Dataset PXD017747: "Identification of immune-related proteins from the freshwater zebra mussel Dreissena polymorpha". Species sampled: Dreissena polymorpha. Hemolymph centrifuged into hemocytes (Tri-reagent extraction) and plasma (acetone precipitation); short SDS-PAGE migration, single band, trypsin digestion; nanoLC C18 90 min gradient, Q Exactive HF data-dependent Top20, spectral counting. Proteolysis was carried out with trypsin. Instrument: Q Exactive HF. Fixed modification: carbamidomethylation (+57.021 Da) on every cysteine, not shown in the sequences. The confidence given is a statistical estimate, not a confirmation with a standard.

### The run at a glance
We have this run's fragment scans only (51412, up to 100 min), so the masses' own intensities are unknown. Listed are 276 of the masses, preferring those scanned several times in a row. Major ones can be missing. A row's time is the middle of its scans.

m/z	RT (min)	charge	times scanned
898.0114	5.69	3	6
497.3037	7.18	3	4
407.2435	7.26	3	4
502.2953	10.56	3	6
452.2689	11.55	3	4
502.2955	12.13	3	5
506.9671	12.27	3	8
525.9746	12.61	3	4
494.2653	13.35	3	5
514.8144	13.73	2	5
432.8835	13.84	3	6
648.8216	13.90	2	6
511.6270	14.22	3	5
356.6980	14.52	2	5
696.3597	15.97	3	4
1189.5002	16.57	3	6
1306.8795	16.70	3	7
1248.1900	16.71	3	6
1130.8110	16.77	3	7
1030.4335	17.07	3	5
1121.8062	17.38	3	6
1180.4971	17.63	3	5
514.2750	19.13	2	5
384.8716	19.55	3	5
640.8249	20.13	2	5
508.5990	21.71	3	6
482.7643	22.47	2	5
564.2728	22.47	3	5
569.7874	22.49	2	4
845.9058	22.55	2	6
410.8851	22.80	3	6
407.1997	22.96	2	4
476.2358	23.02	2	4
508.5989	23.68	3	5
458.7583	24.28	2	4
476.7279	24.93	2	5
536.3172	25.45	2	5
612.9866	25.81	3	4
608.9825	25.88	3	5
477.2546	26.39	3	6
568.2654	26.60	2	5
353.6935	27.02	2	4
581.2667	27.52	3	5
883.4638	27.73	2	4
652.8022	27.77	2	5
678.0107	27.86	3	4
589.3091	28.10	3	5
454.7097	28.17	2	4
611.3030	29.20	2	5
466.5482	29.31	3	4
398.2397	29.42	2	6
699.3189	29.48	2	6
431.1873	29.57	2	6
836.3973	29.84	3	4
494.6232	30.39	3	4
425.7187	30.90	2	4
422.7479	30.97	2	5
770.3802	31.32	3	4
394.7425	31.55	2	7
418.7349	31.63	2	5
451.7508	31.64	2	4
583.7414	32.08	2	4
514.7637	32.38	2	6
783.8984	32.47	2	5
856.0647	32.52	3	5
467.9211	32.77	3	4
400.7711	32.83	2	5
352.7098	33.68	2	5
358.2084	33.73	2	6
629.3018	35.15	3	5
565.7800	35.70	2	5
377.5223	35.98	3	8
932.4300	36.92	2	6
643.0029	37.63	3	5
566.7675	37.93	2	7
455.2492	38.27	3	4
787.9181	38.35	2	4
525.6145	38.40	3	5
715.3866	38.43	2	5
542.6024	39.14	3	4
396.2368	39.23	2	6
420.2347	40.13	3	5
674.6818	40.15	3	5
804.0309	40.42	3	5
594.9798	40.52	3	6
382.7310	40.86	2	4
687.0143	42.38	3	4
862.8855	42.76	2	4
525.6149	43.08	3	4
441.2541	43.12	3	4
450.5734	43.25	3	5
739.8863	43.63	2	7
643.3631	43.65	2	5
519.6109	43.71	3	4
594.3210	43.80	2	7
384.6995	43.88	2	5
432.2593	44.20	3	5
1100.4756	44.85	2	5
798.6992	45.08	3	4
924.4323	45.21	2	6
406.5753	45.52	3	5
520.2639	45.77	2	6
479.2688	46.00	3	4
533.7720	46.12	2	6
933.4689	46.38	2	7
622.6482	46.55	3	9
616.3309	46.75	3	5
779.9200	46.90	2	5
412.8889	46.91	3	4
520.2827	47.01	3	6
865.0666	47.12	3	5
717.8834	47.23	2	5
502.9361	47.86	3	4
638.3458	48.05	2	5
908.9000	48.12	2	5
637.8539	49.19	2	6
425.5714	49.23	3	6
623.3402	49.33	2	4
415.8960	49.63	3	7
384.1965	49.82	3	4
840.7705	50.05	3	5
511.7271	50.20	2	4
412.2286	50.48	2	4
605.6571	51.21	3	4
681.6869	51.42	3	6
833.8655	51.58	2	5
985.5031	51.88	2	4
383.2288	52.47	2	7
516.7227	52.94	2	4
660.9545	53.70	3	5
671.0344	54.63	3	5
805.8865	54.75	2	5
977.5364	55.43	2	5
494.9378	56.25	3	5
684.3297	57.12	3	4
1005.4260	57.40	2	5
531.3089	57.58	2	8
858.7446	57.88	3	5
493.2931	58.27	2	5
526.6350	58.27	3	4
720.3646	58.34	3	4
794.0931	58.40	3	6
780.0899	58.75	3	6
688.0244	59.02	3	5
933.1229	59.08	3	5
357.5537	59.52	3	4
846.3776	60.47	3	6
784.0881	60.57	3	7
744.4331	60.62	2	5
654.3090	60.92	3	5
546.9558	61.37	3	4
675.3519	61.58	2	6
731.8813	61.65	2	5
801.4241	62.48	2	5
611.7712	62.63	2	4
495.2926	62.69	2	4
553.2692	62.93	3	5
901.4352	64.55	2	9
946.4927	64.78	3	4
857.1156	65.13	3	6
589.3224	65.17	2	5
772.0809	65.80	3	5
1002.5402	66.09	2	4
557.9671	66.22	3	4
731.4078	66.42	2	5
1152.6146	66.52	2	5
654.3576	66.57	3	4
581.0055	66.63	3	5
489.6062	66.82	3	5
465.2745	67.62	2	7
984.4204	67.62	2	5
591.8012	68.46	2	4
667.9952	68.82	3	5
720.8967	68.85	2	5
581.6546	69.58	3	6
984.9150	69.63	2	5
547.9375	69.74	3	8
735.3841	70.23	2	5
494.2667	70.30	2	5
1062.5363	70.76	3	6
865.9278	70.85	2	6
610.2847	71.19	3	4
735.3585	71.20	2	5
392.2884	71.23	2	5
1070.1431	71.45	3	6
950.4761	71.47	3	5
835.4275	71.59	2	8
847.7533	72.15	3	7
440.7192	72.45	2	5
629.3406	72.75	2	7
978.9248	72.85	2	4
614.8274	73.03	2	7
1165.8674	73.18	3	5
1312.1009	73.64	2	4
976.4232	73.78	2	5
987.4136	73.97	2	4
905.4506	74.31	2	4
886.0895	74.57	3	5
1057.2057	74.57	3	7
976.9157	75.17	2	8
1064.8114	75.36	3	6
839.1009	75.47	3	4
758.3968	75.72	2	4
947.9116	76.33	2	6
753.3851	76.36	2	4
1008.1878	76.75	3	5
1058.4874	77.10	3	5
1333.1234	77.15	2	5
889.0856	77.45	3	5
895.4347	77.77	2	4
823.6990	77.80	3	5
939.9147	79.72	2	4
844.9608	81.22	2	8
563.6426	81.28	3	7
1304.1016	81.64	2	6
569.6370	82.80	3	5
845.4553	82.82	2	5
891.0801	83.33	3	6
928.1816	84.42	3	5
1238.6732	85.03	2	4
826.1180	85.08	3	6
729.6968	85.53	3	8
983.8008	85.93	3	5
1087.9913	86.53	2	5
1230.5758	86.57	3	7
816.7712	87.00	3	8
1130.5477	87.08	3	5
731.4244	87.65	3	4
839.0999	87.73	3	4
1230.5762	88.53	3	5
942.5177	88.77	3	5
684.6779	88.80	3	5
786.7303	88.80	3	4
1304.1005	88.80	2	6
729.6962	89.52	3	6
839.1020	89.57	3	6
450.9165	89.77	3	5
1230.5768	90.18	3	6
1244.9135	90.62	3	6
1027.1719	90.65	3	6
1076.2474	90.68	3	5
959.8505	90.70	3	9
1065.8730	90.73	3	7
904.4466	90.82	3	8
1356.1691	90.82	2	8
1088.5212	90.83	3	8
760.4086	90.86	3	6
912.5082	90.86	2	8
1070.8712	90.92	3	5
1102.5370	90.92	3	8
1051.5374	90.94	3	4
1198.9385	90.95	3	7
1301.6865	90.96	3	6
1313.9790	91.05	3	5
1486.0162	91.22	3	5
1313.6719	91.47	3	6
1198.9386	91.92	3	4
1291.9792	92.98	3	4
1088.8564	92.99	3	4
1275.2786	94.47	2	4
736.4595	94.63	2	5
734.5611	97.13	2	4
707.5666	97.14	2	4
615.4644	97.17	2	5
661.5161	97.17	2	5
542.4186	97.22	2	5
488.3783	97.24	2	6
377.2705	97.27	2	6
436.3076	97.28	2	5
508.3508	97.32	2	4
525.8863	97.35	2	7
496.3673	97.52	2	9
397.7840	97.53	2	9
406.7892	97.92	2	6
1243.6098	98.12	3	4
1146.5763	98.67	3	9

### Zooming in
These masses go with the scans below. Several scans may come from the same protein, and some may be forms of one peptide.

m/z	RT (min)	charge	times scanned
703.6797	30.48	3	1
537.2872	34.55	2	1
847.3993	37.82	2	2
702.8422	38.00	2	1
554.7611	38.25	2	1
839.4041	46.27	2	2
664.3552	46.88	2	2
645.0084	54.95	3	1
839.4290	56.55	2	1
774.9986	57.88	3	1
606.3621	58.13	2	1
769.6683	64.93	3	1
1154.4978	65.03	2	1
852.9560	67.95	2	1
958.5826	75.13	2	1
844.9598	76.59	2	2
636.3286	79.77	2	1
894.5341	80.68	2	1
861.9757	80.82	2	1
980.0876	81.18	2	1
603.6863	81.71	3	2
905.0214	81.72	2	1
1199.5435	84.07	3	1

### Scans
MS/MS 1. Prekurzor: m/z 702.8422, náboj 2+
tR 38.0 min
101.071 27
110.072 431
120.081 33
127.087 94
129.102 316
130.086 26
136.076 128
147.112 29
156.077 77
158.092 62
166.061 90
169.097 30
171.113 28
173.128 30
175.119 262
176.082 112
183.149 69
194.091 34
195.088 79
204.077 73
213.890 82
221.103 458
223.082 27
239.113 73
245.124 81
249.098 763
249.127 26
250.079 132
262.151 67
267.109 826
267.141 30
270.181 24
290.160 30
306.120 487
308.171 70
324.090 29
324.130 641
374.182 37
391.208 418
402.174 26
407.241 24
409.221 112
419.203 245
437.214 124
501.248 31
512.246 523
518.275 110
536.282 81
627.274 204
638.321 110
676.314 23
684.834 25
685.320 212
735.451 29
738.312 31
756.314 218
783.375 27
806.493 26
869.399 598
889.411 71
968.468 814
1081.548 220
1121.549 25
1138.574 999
Fragment assignments:
110.07	H immonium
136.08	Y immonium
158.09	y_1-NH3
171.11	internal GI
175.12	y_1
195.09	internal HG
239.11	a_2
245.12	y_2-NH3
249.10	b_2-H2O
262.15	y_2
267.11	b_2
270.18	internal GIV
306.12	b_3-H2O
308.17	internal HGI
324.13	b_3
407.24	internal HGIV
409.22	a_4
419.20	b_4-H2O
437.21	b_4
512.25	y_4
518.28	b_5-H2O
536.28	b_5
627.27	y_5
638.32	y_11 2+
756.31	y_6
869.40	y_7
968.47	y_8
1081.55	y_9
1121.55	y_10-NH3
1138.57	y_10
Candidate: EHGIVLEDSYSR 99%

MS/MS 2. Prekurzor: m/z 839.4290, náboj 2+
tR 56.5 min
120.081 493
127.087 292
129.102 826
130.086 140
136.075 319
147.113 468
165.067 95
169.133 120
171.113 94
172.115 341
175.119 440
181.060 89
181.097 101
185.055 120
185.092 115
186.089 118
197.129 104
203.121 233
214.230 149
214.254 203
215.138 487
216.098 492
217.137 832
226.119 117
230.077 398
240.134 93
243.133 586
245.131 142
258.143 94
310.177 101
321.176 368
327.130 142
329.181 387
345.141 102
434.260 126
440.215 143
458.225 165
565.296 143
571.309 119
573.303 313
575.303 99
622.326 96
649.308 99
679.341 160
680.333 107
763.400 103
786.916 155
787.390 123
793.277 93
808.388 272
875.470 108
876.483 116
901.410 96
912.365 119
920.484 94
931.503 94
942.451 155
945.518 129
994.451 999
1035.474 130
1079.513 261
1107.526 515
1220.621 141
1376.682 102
Fragment assignments:
129.10	y_1-H2O
130.09	y_1-NH3
147.11	y_1
215.14	a_2
243.13	b_2
321.18	y_3
327.13	internal ESQ-H2O
329.18	internal SQL
345.14	internal ESQ
434.26	y_4
440.22	b_4-H2O
458.23	b_4
565.30	y_5
571.31	b_5
622.33	y_6
679.34	y_7
808.39	y_8
994.45	y_10
1107.53	y_11
1220.62	y_12
Candidate: IESQLIGEEGGMISSK 90%

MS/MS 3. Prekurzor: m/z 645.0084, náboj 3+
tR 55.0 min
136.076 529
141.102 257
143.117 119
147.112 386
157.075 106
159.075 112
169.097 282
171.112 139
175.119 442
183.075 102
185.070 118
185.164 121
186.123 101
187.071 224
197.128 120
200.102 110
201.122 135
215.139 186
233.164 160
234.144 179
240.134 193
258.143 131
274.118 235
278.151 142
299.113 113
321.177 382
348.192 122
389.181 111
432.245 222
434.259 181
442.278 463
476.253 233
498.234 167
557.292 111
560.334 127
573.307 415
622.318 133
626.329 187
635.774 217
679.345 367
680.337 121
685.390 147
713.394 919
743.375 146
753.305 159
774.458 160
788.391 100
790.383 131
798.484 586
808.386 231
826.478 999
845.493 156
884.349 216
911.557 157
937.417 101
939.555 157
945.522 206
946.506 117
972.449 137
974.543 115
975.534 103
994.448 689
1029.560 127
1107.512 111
Against scan 2, this peptide measures about 255.16 Da heavier. Shared peaks include scan 2's y_1, y_3, y_4, y_6, y_7, y_8 and y_10. Moved by the same mass: that scan's b_4 to 713.39 (b_6 here), b_5 to 826.48 (b_7 here).
Fragment assignments:
147.11	y_1
234.14	y_2
321.18	y_3
348.19	b_6-H2O 2+
389.18	internal GMIS
434.26	y_4
622.32	y_6
679.35	y_7
713.39	b_6
790.38	y_8-H2O
798.48	a_7
808.39	y_8
826.48	b_7
937.42	y_9
939.56	b_8
994.45	y_10
Candidate: VRIESQLIGEEGGMISSK 99%

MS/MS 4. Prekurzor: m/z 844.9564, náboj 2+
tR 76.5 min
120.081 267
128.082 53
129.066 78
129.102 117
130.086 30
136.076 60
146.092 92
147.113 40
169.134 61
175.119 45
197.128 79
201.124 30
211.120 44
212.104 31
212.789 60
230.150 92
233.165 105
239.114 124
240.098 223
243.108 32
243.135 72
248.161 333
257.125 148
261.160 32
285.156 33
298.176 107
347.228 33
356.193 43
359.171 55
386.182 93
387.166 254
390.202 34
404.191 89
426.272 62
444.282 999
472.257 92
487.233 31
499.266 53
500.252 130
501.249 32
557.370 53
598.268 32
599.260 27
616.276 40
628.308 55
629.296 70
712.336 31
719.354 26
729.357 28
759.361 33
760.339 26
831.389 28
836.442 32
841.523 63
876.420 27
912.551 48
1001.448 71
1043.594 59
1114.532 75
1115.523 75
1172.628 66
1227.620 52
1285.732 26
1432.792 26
Fragment assignments:
120.08	F immonium
129.07	internal AG
129.10	y_1-H2O
130.09	y_1-NH3
147.11	y_1
169.13	internal PV-CO
197.13	internal PV
201.12	internal VT
230.15	y_2-H2O
233.17	internal FI-CO
239.11	b_2-H2O
240.10	b_2-NH3
243.11	internal AGN
243.14	internal IE
248.16	y_2
257.13	b_2
261.16	internal FI
285.16	internal GNL
298.18	internal PVT
347.23	y_3
356.19	internal AGNL
386.18	b_3-H2O
387.17	b_3-NH3
390.20	internal FIE
404.19	b_3
426.27	y_4-H2O
444.28	y_4
499.27	b_4-H2O
500.25	b_4-NH3
557.37	y_5
628.31	b_5-H2O
629.30	b_5-NH3
759.36	b_6-H2O
760.34	b_6-NH3
836.44	precursor-NH3 2+
841.52	y_8
912.55	y_9
1001.45	b_9-H2O
1043.59	y_10
1114.53	b_10-H2O
1115.52	b_10-NH3
1172.63	y_11
1227.62	b_11-H2O
1285.73	y_12
1432.79	y_13
Candidate: QQFIEMAGNLIPVTK 99%

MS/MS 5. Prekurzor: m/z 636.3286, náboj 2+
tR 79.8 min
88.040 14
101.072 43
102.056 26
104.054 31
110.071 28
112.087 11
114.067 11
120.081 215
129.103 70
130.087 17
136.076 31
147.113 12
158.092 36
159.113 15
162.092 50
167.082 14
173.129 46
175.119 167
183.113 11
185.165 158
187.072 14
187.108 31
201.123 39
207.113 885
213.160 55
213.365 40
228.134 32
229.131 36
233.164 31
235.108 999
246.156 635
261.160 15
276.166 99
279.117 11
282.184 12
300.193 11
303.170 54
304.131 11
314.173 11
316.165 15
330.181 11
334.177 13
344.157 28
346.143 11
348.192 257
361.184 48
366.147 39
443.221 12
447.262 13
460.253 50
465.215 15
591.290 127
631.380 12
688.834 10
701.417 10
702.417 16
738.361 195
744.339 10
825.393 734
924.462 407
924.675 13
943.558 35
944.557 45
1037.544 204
Fragment assignments:
88.04	D immonium
104.05	M immonium
112.09	R-NH3 immonium
120.08	F immonium
158.09	y_1-NH3
159.11	internal VS-CO
175.12	y_1
185.17	internal LV-CO
187.07	internal DA
187.11	internal VS
207.11	a_2
213.16	internal LV
229.13	y_2-NH3
233.16	internal FL-CO
235.11	b_2
246.16	y_2
261.16	internal FL
279.12	internal FM
282.18	internal LVS-H2O
300.19	internal LVS
316.17	internal VSF-H2O
330.18	b_3-H2O
334.18	internal VSF
344.16	y_3-NH3
346.14	internal MVD
348.19	b_3
361.18	y_3
366.15	internal SFM
443.22	y_4-NH3
447.26	b_4
460.25	y_4
465.22	internal VSFM
591.29	y_5
738.36	y_6
825.39	y_7
924.46	y_8
1037.54	y_9
Candidate: SFLVSFMVDAR 99%

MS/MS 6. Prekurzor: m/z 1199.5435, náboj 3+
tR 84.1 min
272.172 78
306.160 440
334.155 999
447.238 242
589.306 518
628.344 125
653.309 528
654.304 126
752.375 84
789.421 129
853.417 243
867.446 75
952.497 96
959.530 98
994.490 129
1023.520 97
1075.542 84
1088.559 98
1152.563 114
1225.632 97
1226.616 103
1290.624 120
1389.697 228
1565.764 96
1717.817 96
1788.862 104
Fragment assignments:
306.16	a_2
334.16	b_2
447.24	b_3
589.31	y_5-CH4SO
653.31	y_5
752.38	y_6
789.42	y_7-CH4SO
853.42	y_7
952.50	y_8
959.53	y_9-CH4SO
1023.52	y_9
1152.56	y_10
1225.63	y_11-CH4SO
1565.76	y_13
Candidate: FWLMDCQATTESAAMATDIYHEAVTVPYM[Oxidation]AR as its M+1 isotope 85%

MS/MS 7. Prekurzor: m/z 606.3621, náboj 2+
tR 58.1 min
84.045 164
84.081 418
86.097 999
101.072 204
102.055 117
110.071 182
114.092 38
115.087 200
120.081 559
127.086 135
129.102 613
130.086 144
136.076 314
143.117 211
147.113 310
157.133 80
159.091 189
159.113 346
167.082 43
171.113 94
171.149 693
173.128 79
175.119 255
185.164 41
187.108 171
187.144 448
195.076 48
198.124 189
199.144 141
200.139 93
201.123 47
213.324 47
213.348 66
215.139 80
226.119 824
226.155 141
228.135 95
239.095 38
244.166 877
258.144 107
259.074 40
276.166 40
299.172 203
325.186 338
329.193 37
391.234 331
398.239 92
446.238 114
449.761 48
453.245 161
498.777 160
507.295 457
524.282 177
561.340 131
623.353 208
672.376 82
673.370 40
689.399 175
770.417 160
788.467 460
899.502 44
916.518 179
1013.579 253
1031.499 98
Fragment assignments:
84.05	Q-NH3 immonium
84.08	K-NH3 immonium
101.07	Q immonium
120.08	F immonium
129.10	y_1-H2O
130.09	y_1-NH3
147.11	y_1
171.15	a_2
199.14	b_2
226.16	y_2-H2O
244.17	y_2
299.17	internal VQA
325.19	internal VPQ
391.23	y_3
398.24	internal VQAV
446.24	internal QAVF
453.25	internal PQVQ
498.78	y_9-NH3 2+
507.30	y_9 2+
524.28	internal PQVQA
561.34	y_5
623.35	internal PQVQAV
672.38	y_6-NH3
689.40	y_6
788.47	y_7
899.50	y_8-NH3
916.52	y_8
1013.58	y_9
Candidate: VVPQVQAVFPK 99%

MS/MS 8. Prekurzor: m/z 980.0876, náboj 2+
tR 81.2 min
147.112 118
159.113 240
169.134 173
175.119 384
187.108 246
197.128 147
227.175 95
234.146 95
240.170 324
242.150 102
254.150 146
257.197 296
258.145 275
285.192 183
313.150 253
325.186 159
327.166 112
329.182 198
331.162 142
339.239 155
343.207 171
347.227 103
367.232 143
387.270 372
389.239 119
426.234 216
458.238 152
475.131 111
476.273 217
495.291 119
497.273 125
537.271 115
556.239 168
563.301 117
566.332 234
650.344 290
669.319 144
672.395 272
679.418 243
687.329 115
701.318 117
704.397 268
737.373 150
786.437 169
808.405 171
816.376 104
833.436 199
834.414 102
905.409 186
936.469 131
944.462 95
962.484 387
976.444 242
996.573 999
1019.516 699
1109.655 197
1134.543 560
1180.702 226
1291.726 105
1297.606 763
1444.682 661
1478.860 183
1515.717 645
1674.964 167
Fragment assignments:
147.11	y_1
234.15	y_2
254.15	internal PVG
257.20	a_2
285.19	b_2
325.19	internal PIN
347.23	y_3
367.23	internal IPVG
495.29	internal PVGLQ
537.27	internal PINPD
566.33	internal PVGLQA
672.40	y_6
786.44	y_7
996.57	y_9
1109.66	y_10
1180.70	y_11
1291.73	y_12-NH3
1478.86	y_14
1674.96	y_16
Candidate: K[Carbamyl]IPVGLQALPINPDIISK 90%

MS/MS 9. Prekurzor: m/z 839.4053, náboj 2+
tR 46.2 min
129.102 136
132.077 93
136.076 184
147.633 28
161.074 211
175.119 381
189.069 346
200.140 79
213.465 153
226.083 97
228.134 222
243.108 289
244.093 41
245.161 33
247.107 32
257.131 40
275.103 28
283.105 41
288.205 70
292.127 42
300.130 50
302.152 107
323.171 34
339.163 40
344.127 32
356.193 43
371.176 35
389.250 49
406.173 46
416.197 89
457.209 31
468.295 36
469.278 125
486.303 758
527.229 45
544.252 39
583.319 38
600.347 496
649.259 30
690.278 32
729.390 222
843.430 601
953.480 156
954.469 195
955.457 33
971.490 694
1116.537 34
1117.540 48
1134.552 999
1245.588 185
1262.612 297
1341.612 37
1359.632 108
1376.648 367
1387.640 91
Fragment assignments:
136.08	Y immonium
161.07	a_2
175.12	y_1
189.07	b_2
200.14	internal IN-CO
226.08	internal NE-H2O
228.13	internal IN
243.11	internal NQ
244.09	internal NE
288.21	y_2
292.13	internal QY
302.15	b_3
356.19	internal INQ
389.25	y_3
406.17	internal NQY
416.20	b_4
468.30	y_4-H2O
469.28	y_4-NH3
486.30	y_4
527.23	b_5-NH3
544.25	b_5
583.32	y_5-NH3
600.35	y_5
729.39	y_6
843.43	y_7
953.48	y_8-H2O
954.47	y_8-NH3
971.49	y_8
1116.54	y_9-H2O
1134.55	y_9
1245.59	y_10-NH3
1262.61	y_10
1359.63	y_11-NH3
1376.65	y_11
Candidate: GMINQYQNENPTLR 99%

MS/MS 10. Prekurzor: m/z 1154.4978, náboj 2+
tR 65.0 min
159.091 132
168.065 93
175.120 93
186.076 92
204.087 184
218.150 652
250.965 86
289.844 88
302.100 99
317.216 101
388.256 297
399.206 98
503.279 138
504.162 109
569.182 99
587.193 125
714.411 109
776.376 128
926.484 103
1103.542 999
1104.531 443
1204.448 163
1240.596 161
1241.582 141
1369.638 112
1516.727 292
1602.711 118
Fragment assignments:
159.09	W immonium
218.15	y_2
302.10	internal DGE
317.22	y_3
388.26	y_4
399.21	internal PMVA
503.28	y_5
504.16	b_5
587.19	b_6-H2O
776.38	y_8
1103.54	y_11
1204.45	b_10
1240.60	y_12
1369.64	y_13
1516.73	y_14
Candidate: SDDGETWFEHPMVASDDAVAK as its M+1 isotope 99%

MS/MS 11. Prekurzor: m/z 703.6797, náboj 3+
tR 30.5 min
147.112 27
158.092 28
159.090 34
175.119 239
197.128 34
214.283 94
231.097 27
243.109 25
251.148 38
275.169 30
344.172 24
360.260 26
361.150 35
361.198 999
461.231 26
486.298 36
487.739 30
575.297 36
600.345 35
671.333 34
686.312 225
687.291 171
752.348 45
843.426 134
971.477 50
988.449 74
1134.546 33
Fragment assignments:
158.09	y_1-NH3
175.12	y_1
486.30	y_4
487.74	b_9 2+
600.35	y_5
843.43	y_7
971.48	y_8
1134.55	y_9
Candidate: ASQKGM[Oxidation]INQYQNENPTLR as its M+1 isotope 90%

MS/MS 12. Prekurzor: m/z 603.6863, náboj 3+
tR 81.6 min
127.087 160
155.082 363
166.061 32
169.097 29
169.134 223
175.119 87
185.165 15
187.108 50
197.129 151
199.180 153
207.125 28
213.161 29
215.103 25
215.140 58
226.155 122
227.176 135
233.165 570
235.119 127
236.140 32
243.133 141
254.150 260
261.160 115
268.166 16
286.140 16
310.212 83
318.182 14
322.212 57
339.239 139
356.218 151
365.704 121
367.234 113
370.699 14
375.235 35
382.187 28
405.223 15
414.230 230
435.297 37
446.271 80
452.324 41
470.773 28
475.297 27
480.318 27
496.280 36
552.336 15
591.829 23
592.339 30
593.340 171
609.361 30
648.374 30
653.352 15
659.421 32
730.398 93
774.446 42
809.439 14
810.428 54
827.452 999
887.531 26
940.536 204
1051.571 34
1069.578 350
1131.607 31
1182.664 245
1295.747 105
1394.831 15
Fragment assignments:
127.09	internal GP-CO
155.08	internal GP
169.13	internal PV-CO
175.12	y_1
185.17	internal VL-CO
197.13	internal PV
199.18	internal LI-CO
207.13	internal PH-CO
213.16	internal VL
215.14	internal IE-CO
227.18	internal LI
233.17	a_2
235.12	internal PH
243.13	internal IE
254.15	internal GPV
261.16	b_2
268.17	internal LGP
310.21	internal PVL
318.18	b_3
356.22	internal LIE
365.70	y_6 2+
367.23	internal LGPV
375.24	y_3
382.19	internal PHF
405.22	y_7-H2O 2+
414.23	y_7 2+
446.27	y_4
470.77	y_8 2+
552.34	internal PVLIE
591.83	y_10 2+
593.34	y_5
648.37	y_11 2+
730.40	y_6
809.44	y_7-H2O
810.43	y_7-NH3
827.45	y_7
940.54	y_8
1051.57	y_9-H2O
1069.58	y_9
1182.66	y_10
1295.75	y_11
Candidate: FLGPVLIEIPHFASLR 99%

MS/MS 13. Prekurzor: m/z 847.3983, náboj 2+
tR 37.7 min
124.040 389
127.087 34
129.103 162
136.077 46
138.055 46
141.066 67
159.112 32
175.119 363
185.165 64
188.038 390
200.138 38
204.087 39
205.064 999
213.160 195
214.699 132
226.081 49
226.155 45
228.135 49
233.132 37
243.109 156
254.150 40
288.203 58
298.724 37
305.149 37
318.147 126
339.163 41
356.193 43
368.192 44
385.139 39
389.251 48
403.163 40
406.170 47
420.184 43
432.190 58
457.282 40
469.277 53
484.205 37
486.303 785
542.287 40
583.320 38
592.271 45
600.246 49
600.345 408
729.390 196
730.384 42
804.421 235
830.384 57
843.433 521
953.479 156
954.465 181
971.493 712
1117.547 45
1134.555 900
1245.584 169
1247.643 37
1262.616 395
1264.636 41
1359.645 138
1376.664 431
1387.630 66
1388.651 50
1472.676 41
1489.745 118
Relative to scan 9, this peptide measures about 15.99 Da heavier. The peaks in common include scan 9's y_4, y_5, y_6, y_7, y_8, y_9, y_10 and y_11. Shifted by that mass: that scan's b_4 to 432.19.
Fragment assignments:
136.08	Y immonium
141.07	b_2-CH4SO
175.12	y_1
200.14	internal IN-CO
205.06	b_2
228.14	internal IN
243.11	internal NQ
254.15	b_3-CH4SO
288.20	y_2
318.15	b_3
356.19	internal INQ
368.19	b_4-CH4SO
389.25	y_3
406.17	internal NQY
432.19	b_4
469.28	y_4-NH3
486.30	y_4
583.32	y_5-NH3
600.35	y_5
729.39	y_6
843.43	y_7
953.48	y_8-H2O
954.47	y_8-NH3
971.49	y_8
1134.56	y_9
1245.58	y_10-NH3
1262.62	y_10
1376.66	y_11
1489.75	y_12
Candidate: GM[Oxidation]INQYQNENPTLR 99%

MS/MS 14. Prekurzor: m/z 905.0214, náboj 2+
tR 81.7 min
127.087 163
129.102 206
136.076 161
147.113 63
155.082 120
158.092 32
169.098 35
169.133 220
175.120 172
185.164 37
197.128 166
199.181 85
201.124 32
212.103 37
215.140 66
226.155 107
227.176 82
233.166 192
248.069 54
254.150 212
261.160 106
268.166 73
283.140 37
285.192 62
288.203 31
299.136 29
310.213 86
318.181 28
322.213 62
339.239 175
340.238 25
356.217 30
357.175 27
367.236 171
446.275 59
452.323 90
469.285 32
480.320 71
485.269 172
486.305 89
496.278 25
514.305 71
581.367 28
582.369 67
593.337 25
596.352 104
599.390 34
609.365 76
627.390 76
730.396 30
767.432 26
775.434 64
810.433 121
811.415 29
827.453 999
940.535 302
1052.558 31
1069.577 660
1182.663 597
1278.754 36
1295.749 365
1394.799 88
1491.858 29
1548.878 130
The same neutral mass as scan 12, at another charge and at about the same time. Recurring here: that scan's y_4, y_5, y_6, y_7, y_8, y_9, y_10 and y_11.
Fragment assignments:
127.09	internal GP-CO
155.08	internal GP
158.09	y_1-NH3
169.13	internal PV-CO
175.12	y_1
197.13	internal PV
199.18	internal LI-CO
201.12	internal SL
227.18	internal LI
233.17	a_2
254.15	internal GPV
261.16	b_2
268.17	internal LGP
288.20	y_2
310.21	internal PVL
318.18	b_3
356.22	internal LIE
367.24	internal LGPV
446.28	y_4
486.31	a_5
514.31	b_5
593.34	y_5
599.39	a_6
609.37	b_6-H2O
627.39	b_6
730.40	y_6
810.43	y_7-NH3
827.45	y_7
940.54	y_8
1052.56	y_9-NH3
1069.58	y_9
1182.66	y_10
1295.75	y_11
1394.80	y_12
1491.86	y_13
1548.88	y_14
Candidate: FLGPVLIEIPHFASLR 99%

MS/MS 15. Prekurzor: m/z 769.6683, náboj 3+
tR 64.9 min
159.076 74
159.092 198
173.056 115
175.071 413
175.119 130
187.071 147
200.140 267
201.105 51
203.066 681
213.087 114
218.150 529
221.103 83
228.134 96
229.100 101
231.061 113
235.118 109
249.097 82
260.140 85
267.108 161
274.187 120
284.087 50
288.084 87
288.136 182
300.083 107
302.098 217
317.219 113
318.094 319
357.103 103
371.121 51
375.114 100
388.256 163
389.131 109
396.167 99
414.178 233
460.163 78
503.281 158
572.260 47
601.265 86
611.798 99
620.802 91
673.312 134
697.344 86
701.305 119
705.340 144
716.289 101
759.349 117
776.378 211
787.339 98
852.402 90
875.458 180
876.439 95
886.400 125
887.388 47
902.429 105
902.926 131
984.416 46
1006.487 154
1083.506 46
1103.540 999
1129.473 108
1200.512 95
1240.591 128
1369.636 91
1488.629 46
Fragment assignments:
159.08	internal AS
159.09	W immonium
173.06	internal DG
175.07	a_2
187.07	internal GE
200.14	y_2-H2O
201.11	internal PM-CO
203.07	b_2
218.15	y_2
229.10	internal PM
231.06	internal DD
235.12	internal HP
249.10	internal EH-H2O
260.14	internal TW-CO
267.11	internal EH
284.09	internal DGE-H2O
288.08	internal DDG
288.14	internal TW
300.08	b_3-H2O
302.10	internal DGE
317.22	y_3
318.09	b_3
357.10	b_4-H2O
375.11	b_4
388.26	y_4
389.13	internal ASDD
396.17	internal FEH-H2O
414.18	internal FEH
503.28	y_5
601.27	internal PMVASD
611.80	y_12-H2O 2+
620.80	y_12 2+
705.34	y_7
759.35	y_8-NH3
776.38	y_8
902.43	y_16 2+
902.93	y_16 2+ 13C
1006.49	y_10
1103.54	y_11
1240.59	y_12
1369.64	y_13
Candidate: SDDGETWFEHPMVASDDAVAK 99%

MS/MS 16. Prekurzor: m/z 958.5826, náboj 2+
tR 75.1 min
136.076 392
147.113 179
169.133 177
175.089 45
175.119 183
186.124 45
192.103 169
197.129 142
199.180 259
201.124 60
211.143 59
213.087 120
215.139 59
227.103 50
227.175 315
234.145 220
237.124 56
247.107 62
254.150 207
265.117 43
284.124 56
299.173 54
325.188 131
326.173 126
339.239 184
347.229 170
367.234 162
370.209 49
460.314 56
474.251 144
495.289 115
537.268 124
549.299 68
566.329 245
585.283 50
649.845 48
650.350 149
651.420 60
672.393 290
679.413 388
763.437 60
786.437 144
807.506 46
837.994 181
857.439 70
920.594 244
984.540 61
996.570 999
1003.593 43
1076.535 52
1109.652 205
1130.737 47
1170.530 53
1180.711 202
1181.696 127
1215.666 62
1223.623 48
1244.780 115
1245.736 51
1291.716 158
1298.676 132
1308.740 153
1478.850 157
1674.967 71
Compared with scan 8, the neutral mass is about 43.01 Da lighter. The peaks in common include that scan's y_3, y_6, y_7, y_9, y_10, y_11, y_14 and y_16.
Fragment assignments:
147.11	y_1
169.13	internal PV-CO
197.13	internal PV
199.18	internal II-CO
201.12	internal IS
211.14	internal IP
213.09	internal PD
227.18	internal II
234.15	y_2
254.15	internal PVG
299.17	internal GLQ
325.19	internal PIN
326.17	internal PDI
339.24	b_3
347.23	y_3
367.23	internal IPVG
370.21	internal GLQA
460.31	y_4
537.27	internal PINPD
566.33	internal PVGLQA
650.35	internal PINPDI
672.39	y_6
786.44	y_7
807.51	b_8
837.99	y_16 2+
920.59	b_9
996.57	y_9
1109.65	y_10
1130.74	b_11
1180.71	y_11
1244.78	b_12
1291.72	y_12-NH3
1308.74	y_12
1478.85	y_14
1674.97	y_16
Candidate: KIPVGLQALPINPDIISK 99%

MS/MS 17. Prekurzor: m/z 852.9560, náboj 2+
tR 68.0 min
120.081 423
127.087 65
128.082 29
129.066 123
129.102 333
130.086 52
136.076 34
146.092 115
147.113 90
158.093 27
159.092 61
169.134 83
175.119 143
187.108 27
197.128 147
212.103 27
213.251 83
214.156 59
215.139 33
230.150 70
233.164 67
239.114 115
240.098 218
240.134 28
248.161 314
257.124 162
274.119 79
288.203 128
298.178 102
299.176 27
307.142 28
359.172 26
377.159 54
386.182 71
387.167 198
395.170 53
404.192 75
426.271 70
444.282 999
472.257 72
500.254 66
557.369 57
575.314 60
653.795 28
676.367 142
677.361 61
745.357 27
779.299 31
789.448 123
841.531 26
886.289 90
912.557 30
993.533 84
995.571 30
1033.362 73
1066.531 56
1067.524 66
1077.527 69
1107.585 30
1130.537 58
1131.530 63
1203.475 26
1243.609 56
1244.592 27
Relative to scan 4, the neutral mass is about 16.00 Da heavier. Shared peaks include that scan's b_2, b_3, y_1, y_2, y_4, y_5 and y_9.
Fragment assignments:
120.08	F immonium
129.07	internal AG
129.10	y_1-H2O
130.09	y_1-NH3
147.11	y_1
169.13	internal PV-CO
197.13	internal PV
230.15	y_2-H2O
239.11	b_2-H2O
240.10	b_2-NH3
248.16	y_2
257.12	b_2
298.18	internal PVT
386.18	b_3-H2O
387.17	b_3-NH3
404.19	b_3
426.27	y_4-H2O
444.28	y_4
500.25	b_4-NH3
557.37	y_5
912.56	y_9
1130.54	b_10-H2O
1131.53	b_10-H2O 13C
1243.61	b_11-H2O
1244.59	b_11-NH3
Candidate: QQFIEM[Oxidation]AGNLIPVTK 99%

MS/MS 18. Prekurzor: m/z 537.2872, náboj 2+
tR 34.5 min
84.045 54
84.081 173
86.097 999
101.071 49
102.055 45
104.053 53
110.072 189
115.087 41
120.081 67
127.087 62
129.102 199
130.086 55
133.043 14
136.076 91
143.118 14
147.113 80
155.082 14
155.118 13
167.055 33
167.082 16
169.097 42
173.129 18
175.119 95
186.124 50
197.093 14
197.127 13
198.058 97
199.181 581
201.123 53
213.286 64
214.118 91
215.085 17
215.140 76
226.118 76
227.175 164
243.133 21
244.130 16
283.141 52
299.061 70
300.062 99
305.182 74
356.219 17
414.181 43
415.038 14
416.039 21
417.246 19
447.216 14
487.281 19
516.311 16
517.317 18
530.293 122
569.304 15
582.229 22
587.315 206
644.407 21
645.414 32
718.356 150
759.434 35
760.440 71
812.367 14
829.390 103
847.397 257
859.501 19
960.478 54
Fragment assignments:
84.05	E-H2O immonium
84.08	K-NH3 immonium
86.10	L/I immonium
101.07	Q immonium
102.06	E immonium
104.05	M immonium
127.09	internal GP-CO
129.10	y_1-H2O
130.09	y_1-NH3
147.11	y_1
155.08	internal GP
199.18	a_2
215.14	internal IE-CO
226.12	internal PQ
227.18	b_2
243.13	internal IE
283.14	internal GPQ
305.18	y_3
356.22	b_3
414.18	internal MGPQ
530.29	y_5
569.30	y_6-H2O
587.32	y_6
718.36	y_7
829.39	y_8-H2O
847.40	y_8
960.48	y_9
Candidate: IIEMGPQGTK 99%

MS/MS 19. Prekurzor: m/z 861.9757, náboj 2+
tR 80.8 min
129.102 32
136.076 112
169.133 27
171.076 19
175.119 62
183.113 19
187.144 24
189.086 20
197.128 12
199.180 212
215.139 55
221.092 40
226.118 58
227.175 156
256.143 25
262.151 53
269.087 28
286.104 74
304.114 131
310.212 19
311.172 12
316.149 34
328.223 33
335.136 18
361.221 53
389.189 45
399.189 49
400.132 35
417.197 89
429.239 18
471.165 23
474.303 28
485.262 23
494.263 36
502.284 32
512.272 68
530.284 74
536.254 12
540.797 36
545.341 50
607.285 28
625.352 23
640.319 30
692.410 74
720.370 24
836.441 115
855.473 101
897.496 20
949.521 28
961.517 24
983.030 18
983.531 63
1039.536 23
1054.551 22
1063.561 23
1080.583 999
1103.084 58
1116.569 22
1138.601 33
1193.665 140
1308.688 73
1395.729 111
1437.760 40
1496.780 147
Fragment assignments:
136.08	Y immonium
171.08	internal TS-H2O
175.12	y_1
187.14	internal LT-CO
189.09	internal TS
197.13	internal LT-H2O
199.18	a_2
215.14	internal LT
226.12	internal PQ
227.18	b_2
262.15	y_2
286.10	internal TSD-H2O
304.11	internal TSD
310.21	b_3-H2O
316.15	internal SDL
328.22	b_3
361.22	y_3
417.20	internal LTSD
474.30	y_4
502.28	a_5
512.27	b_5-H2O
530.28	b_5
536.25	internal PQYF
540.80	y_9 2+
545.34	y_5
607.29	internal PQYFA
625.35	b_6-H2O
692.41	y_6
720.37	internal PQYFAI
855.47	y_7
983.53	y_8
1063.56	y_9-NH3
1080.58	y_9
1193.67	y_10
1308.69	y_11
1395.73	y_12
1496.78	y_13
Candidate: ILTSDLPQYFAIVSR 99%

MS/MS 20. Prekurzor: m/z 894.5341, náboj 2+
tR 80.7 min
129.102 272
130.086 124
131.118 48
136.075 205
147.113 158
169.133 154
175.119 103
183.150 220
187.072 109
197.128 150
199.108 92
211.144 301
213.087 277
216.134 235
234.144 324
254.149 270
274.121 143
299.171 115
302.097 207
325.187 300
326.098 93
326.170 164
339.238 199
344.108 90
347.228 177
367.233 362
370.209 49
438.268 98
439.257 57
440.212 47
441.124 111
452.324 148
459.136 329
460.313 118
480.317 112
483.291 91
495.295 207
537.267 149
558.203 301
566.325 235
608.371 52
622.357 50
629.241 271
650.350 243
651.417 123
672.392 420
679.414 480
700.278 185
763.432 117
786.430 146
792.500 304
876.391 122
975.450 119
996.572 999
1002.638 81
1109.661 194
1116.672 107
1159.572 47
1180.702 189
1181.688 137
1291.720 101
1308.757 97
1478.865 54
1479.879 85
Relative to scan 16, this peptide measures about 128.10 Da lighter. Shared peaks include scan 16's y_4, y_6, y_7, y_9, y_10, y_11, y_12 and y_14. Moved by the same mass: that scan's b_3 to 211.14 (b_2 here), b_8 to 679.41 (b_7 here), b_9 to 792.50 (b_8 here), b_11 to 1002.64 (b_10 here), b_12 to 1116.67 (b_11 here).
Fragment assignments:
129.10	y_1-H2O
130.09	y_1-NH3
147.11	y_1
169.13	internal PV-CO
183.15	a_2
197.13	internal PV
211.14	b_2
213.09	internal PD
216.13	y_2-H2O
234.14	y_2
254.15	internal PVG
299.17	internal GLQ
325.19	internal PIN
326.17	internal PDI
339.24	a_4
347.23	y_3
367.23	b_4
370.21	internal GLQA
438.27	internal LPIN
439.26	internal PDII
440.21	internal INPD
452.32	a_5
460.31	y_4
480.32	b_5
495.30	internal PVGLQ
537.27	internal PINPD
566.33	internal PVGLQA
608.37	b_6
650.35	internal PINPDI
651.42	a_7
672.39	y_6
679.41	b_7
786.43	y_7
792.50	b_8
996.57	y_9
1002.64	b_10
1109.66	y_10
1116.67	b_11
1180.70	y_11
1291.72	y_12-NH3
1308.76	y_12
1478.87	y_14
1479.88	y_14 13C
Candidate: IPVGLQALPINPDIISK 99%

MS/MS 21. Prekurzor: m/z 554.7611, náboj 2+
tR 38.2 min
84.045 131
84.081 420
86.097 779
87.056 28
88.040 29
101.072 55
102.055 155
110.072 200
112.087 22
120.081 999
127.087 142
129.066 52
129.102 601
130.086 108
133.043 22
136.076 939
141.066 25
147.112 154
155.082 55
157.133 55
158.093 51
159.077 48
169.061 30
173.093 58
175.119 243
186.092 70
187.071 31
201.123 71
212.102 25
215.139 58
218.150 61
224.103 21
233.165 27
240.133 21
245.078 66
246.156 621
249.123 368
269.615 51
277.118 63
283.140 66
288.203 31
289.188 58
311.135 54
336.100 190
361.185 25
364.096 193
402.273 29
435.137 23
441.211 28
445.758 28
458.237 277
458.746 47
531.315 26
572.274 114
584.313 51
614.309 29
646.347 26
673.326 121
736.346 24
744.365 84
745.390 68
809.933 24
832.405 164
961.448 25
Fragment assignments:
84.05	E-H2O immonium
84.08	K-NH3 immonium
86.10	L/I immonium
88.04	D immonium
102.06	E immonium
120.08	F immonium
129.10	y_1-H2O
130.09	y_1-NH3
147.11	y_1
201.12	y_2-NH3
218.15	y_2
249.12	a_2
277.12	b_2
289.19	y_3
402.27	y_4
531.32	y_5
646.35	y_6
832.41	y_8
961.45	y_9
Candidate: FEGEDELAAK 99%

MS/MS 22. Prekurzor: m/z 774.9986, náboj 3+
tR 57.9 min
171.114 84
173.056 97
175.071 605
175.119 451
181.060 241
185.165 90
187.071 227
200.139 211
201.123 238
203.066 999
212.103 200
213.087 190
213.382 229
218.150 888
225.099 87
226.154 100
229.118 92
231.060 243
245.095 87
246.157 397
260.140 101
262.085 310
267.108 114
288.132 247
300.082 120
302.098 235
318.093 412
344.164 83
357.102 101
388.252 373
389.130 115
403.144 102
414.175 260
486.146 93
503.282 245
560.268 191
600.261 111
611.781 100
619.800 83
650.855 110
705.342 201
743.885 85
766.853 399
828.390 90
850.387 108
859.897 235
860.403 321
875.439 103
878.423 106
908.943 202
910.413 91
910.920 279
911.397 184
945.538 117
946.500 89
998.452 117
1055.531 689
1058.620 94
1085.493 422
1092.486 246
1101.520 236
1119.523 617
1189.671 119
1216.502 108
Relative to scan 15, this peptide measures about 15.99 Da heavier. The peaks in common include that scan's b_2, b_3, y_2, y_4, y_5 and y_7. Shifted by that mass, divided by the ion's charge: that scan's y_11 to 1119.52, y_16 2+ to 910.41.
Fragment assignments:
171.11	internal VA
173.06	internal DG
175.07	a_2
187.07	internal GE
200.14	y_2-H2O
201.12	y_2-NH3
203.07	b_2
218.15	y_2
231.06	internal DD
245.10	internal PM[Oxidation]
260.14	internal TW-CO
267.11	internal EH
288.13	internal TW
300.08	b_3-H2O
302.10	internal DGE
318.09	b_3
344.16	y_7-H2O 2+
357.10	b_4-H2O
388.25	y_4
389.13	internal ASDD
403.14	internal DGET
414.18	internal FEH
486.15	b_5-H2O
503.28	y_5
560.27	y_11 2+
619.80	y_12-H2O 2+
705.34	y_7
766.85	y_14 2+
859.90	y_15 2+
860.40	y_15 2+ 13C
875.44	y_9
878.42	y_16-CH4SO 2+
910.41	y_16 2+
1055.53	y_11-CH4SO
1101.52	y_11-H2O
1119.52	y_11
Candidate: SDDGETWFEHPM[Oxidation]VASDDAVAK 99%

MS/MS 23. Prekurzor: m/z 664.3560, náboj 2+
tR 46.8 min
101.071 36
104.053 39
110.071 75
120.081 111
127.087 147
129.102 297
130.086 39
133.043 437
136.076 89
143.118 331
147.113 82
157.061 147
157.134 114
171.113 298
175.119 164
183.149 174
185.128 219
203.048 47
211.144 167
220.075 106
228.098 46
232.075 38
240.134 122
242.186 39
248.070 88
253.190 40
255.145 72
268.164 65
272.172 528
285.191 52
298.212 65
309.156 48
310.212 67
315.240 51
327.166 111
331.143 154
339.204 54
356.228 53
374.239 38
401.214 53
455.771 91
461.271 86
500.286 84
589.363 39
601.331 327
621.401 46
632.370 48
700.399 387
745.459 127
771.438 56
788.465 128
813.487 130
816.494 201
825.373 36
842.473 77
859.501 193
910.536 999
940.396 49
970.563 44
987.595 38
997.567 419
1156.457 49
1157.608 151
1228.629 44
Fragment assignments:
133.04	C(cam) immonium
143.12	a_2
171.11	b_2
175.12	y_1
183.15	internal PI-CO
211.14	internal PI
220.08	internal CS-CO
232.08	internal AC
248.07	internal CS
255.15	y_2-NH3
272.17	y_2
310.21	internal PIV
331.14	b_3
401.21	y_3
455.77	y_8 2+
500.29	y_4
601.33	y_5
700.40	y_6
813.49	y_7
910.54	y_8
997.57	y_9
1157.61	y_10
1228.63	y_11
Candidate: VACSPIVTVEPR 99%

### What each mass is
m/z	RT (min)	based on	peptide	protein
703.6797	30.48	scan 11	ASQKGM[Oxidation]INQYQNENPTLR as its M+1 isotope	Ankyrin (A0A9D4RI74)
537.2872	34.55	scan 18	IIEMGPQGTK	Ankyrin (A0A9D4RI74)
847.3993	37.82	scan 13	GM[Oxidation]INQYQNENPTLR	Ankyrin (A0A9D4RI74)
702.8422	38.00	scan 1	EHGIVLEDSYSR	Ankyrin (A0A9D4RI74)
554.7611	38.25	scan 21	FEGEDELAAK	Ankyrin (A0A9D4RI74)
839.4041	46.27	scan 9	GMINQYQNENPTLR	Ankyrin (A0A9D4RI74)
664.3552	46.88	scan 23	VACSPIVTVEPR	Ankyrin (A0A9D4RI74)
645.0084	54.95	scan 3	VRIESQLIGEEGGMISSK	Ankyrin (A0A9D4RI74)
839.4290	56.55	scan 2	IESQLIGEEGGMISSK	Ankyrin (A0A9D4RI74)
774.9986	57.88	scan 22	SDDGETWFEHPM[Oxidation]VASDDAVAK	Ankyrin (A0A9D4RI74)
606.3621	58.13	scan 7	VVPQVQAVFPK	Ankyrin (A0A9D4RI74)
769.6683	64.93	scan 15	SDDGETWFEHPMVASDDAVAK	Ankyrin (A0A9D4RI74)
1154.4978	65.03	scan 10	SDDGETWFEHPMVASDDAVAK as its M+1 isotope	Ankyrin (A0A9D4RI74)
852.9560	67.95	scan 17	QQFIEM[Oxidation]AGNLIPVTK	Ankyrin (A0A9D4RI74)
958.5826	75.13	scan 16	KIPVGLQALPINPDIISK	Ankyrin (A0A9D4RI74)
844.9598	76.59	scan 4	QQFIEMAGNLIPVTK	Ankyrin (A0A9D4RI74)
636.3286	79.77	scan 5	SFLVSFMVDAR	Ankyrin (A0A9D4RI74)
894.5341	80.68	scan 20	IPVGLQALPINPDIISK	Ankyrin (A0A9D4RI74)
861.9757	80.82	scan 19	ILTSDLPQYFAIVSR	Ankyrin (A0A9D4RI74)
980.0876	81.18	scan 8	K[Carbamyl]IPVGLQALPINPDIISK	Ankyrin (A0A9D4RI74)
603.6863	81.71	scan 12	FLGPVLIEIPHFASLR	Ankyrin (A0A9D4RI74)
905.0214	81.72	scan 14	FLGPVLIEIPHFASLR	Ankyrin (A0A9D4RI74)
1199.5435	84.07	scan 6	FWLMDCQATTESAAMATDIYHEAVTVPYM[Oxidation]AR as its M+1 isotope	Ankyrin (A0A9D4RI74)

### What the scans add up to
- Scans 1, 2, 3, 4, 5, 6, 7, 8, 9, 10, 11, 12, 13, 14, 15, 16, 17, 18, 19, 20, 21, 22 and 23: 17 peptides of Ankyrin (DPMN_032705, A0A9D4RI74). These scans cover residues 7-17, 70-95, 106-126, 144-153, 158-201, 207-224, 230-241, 258-275, 315-345, 396-410 and 498-509 of its 1336 residues.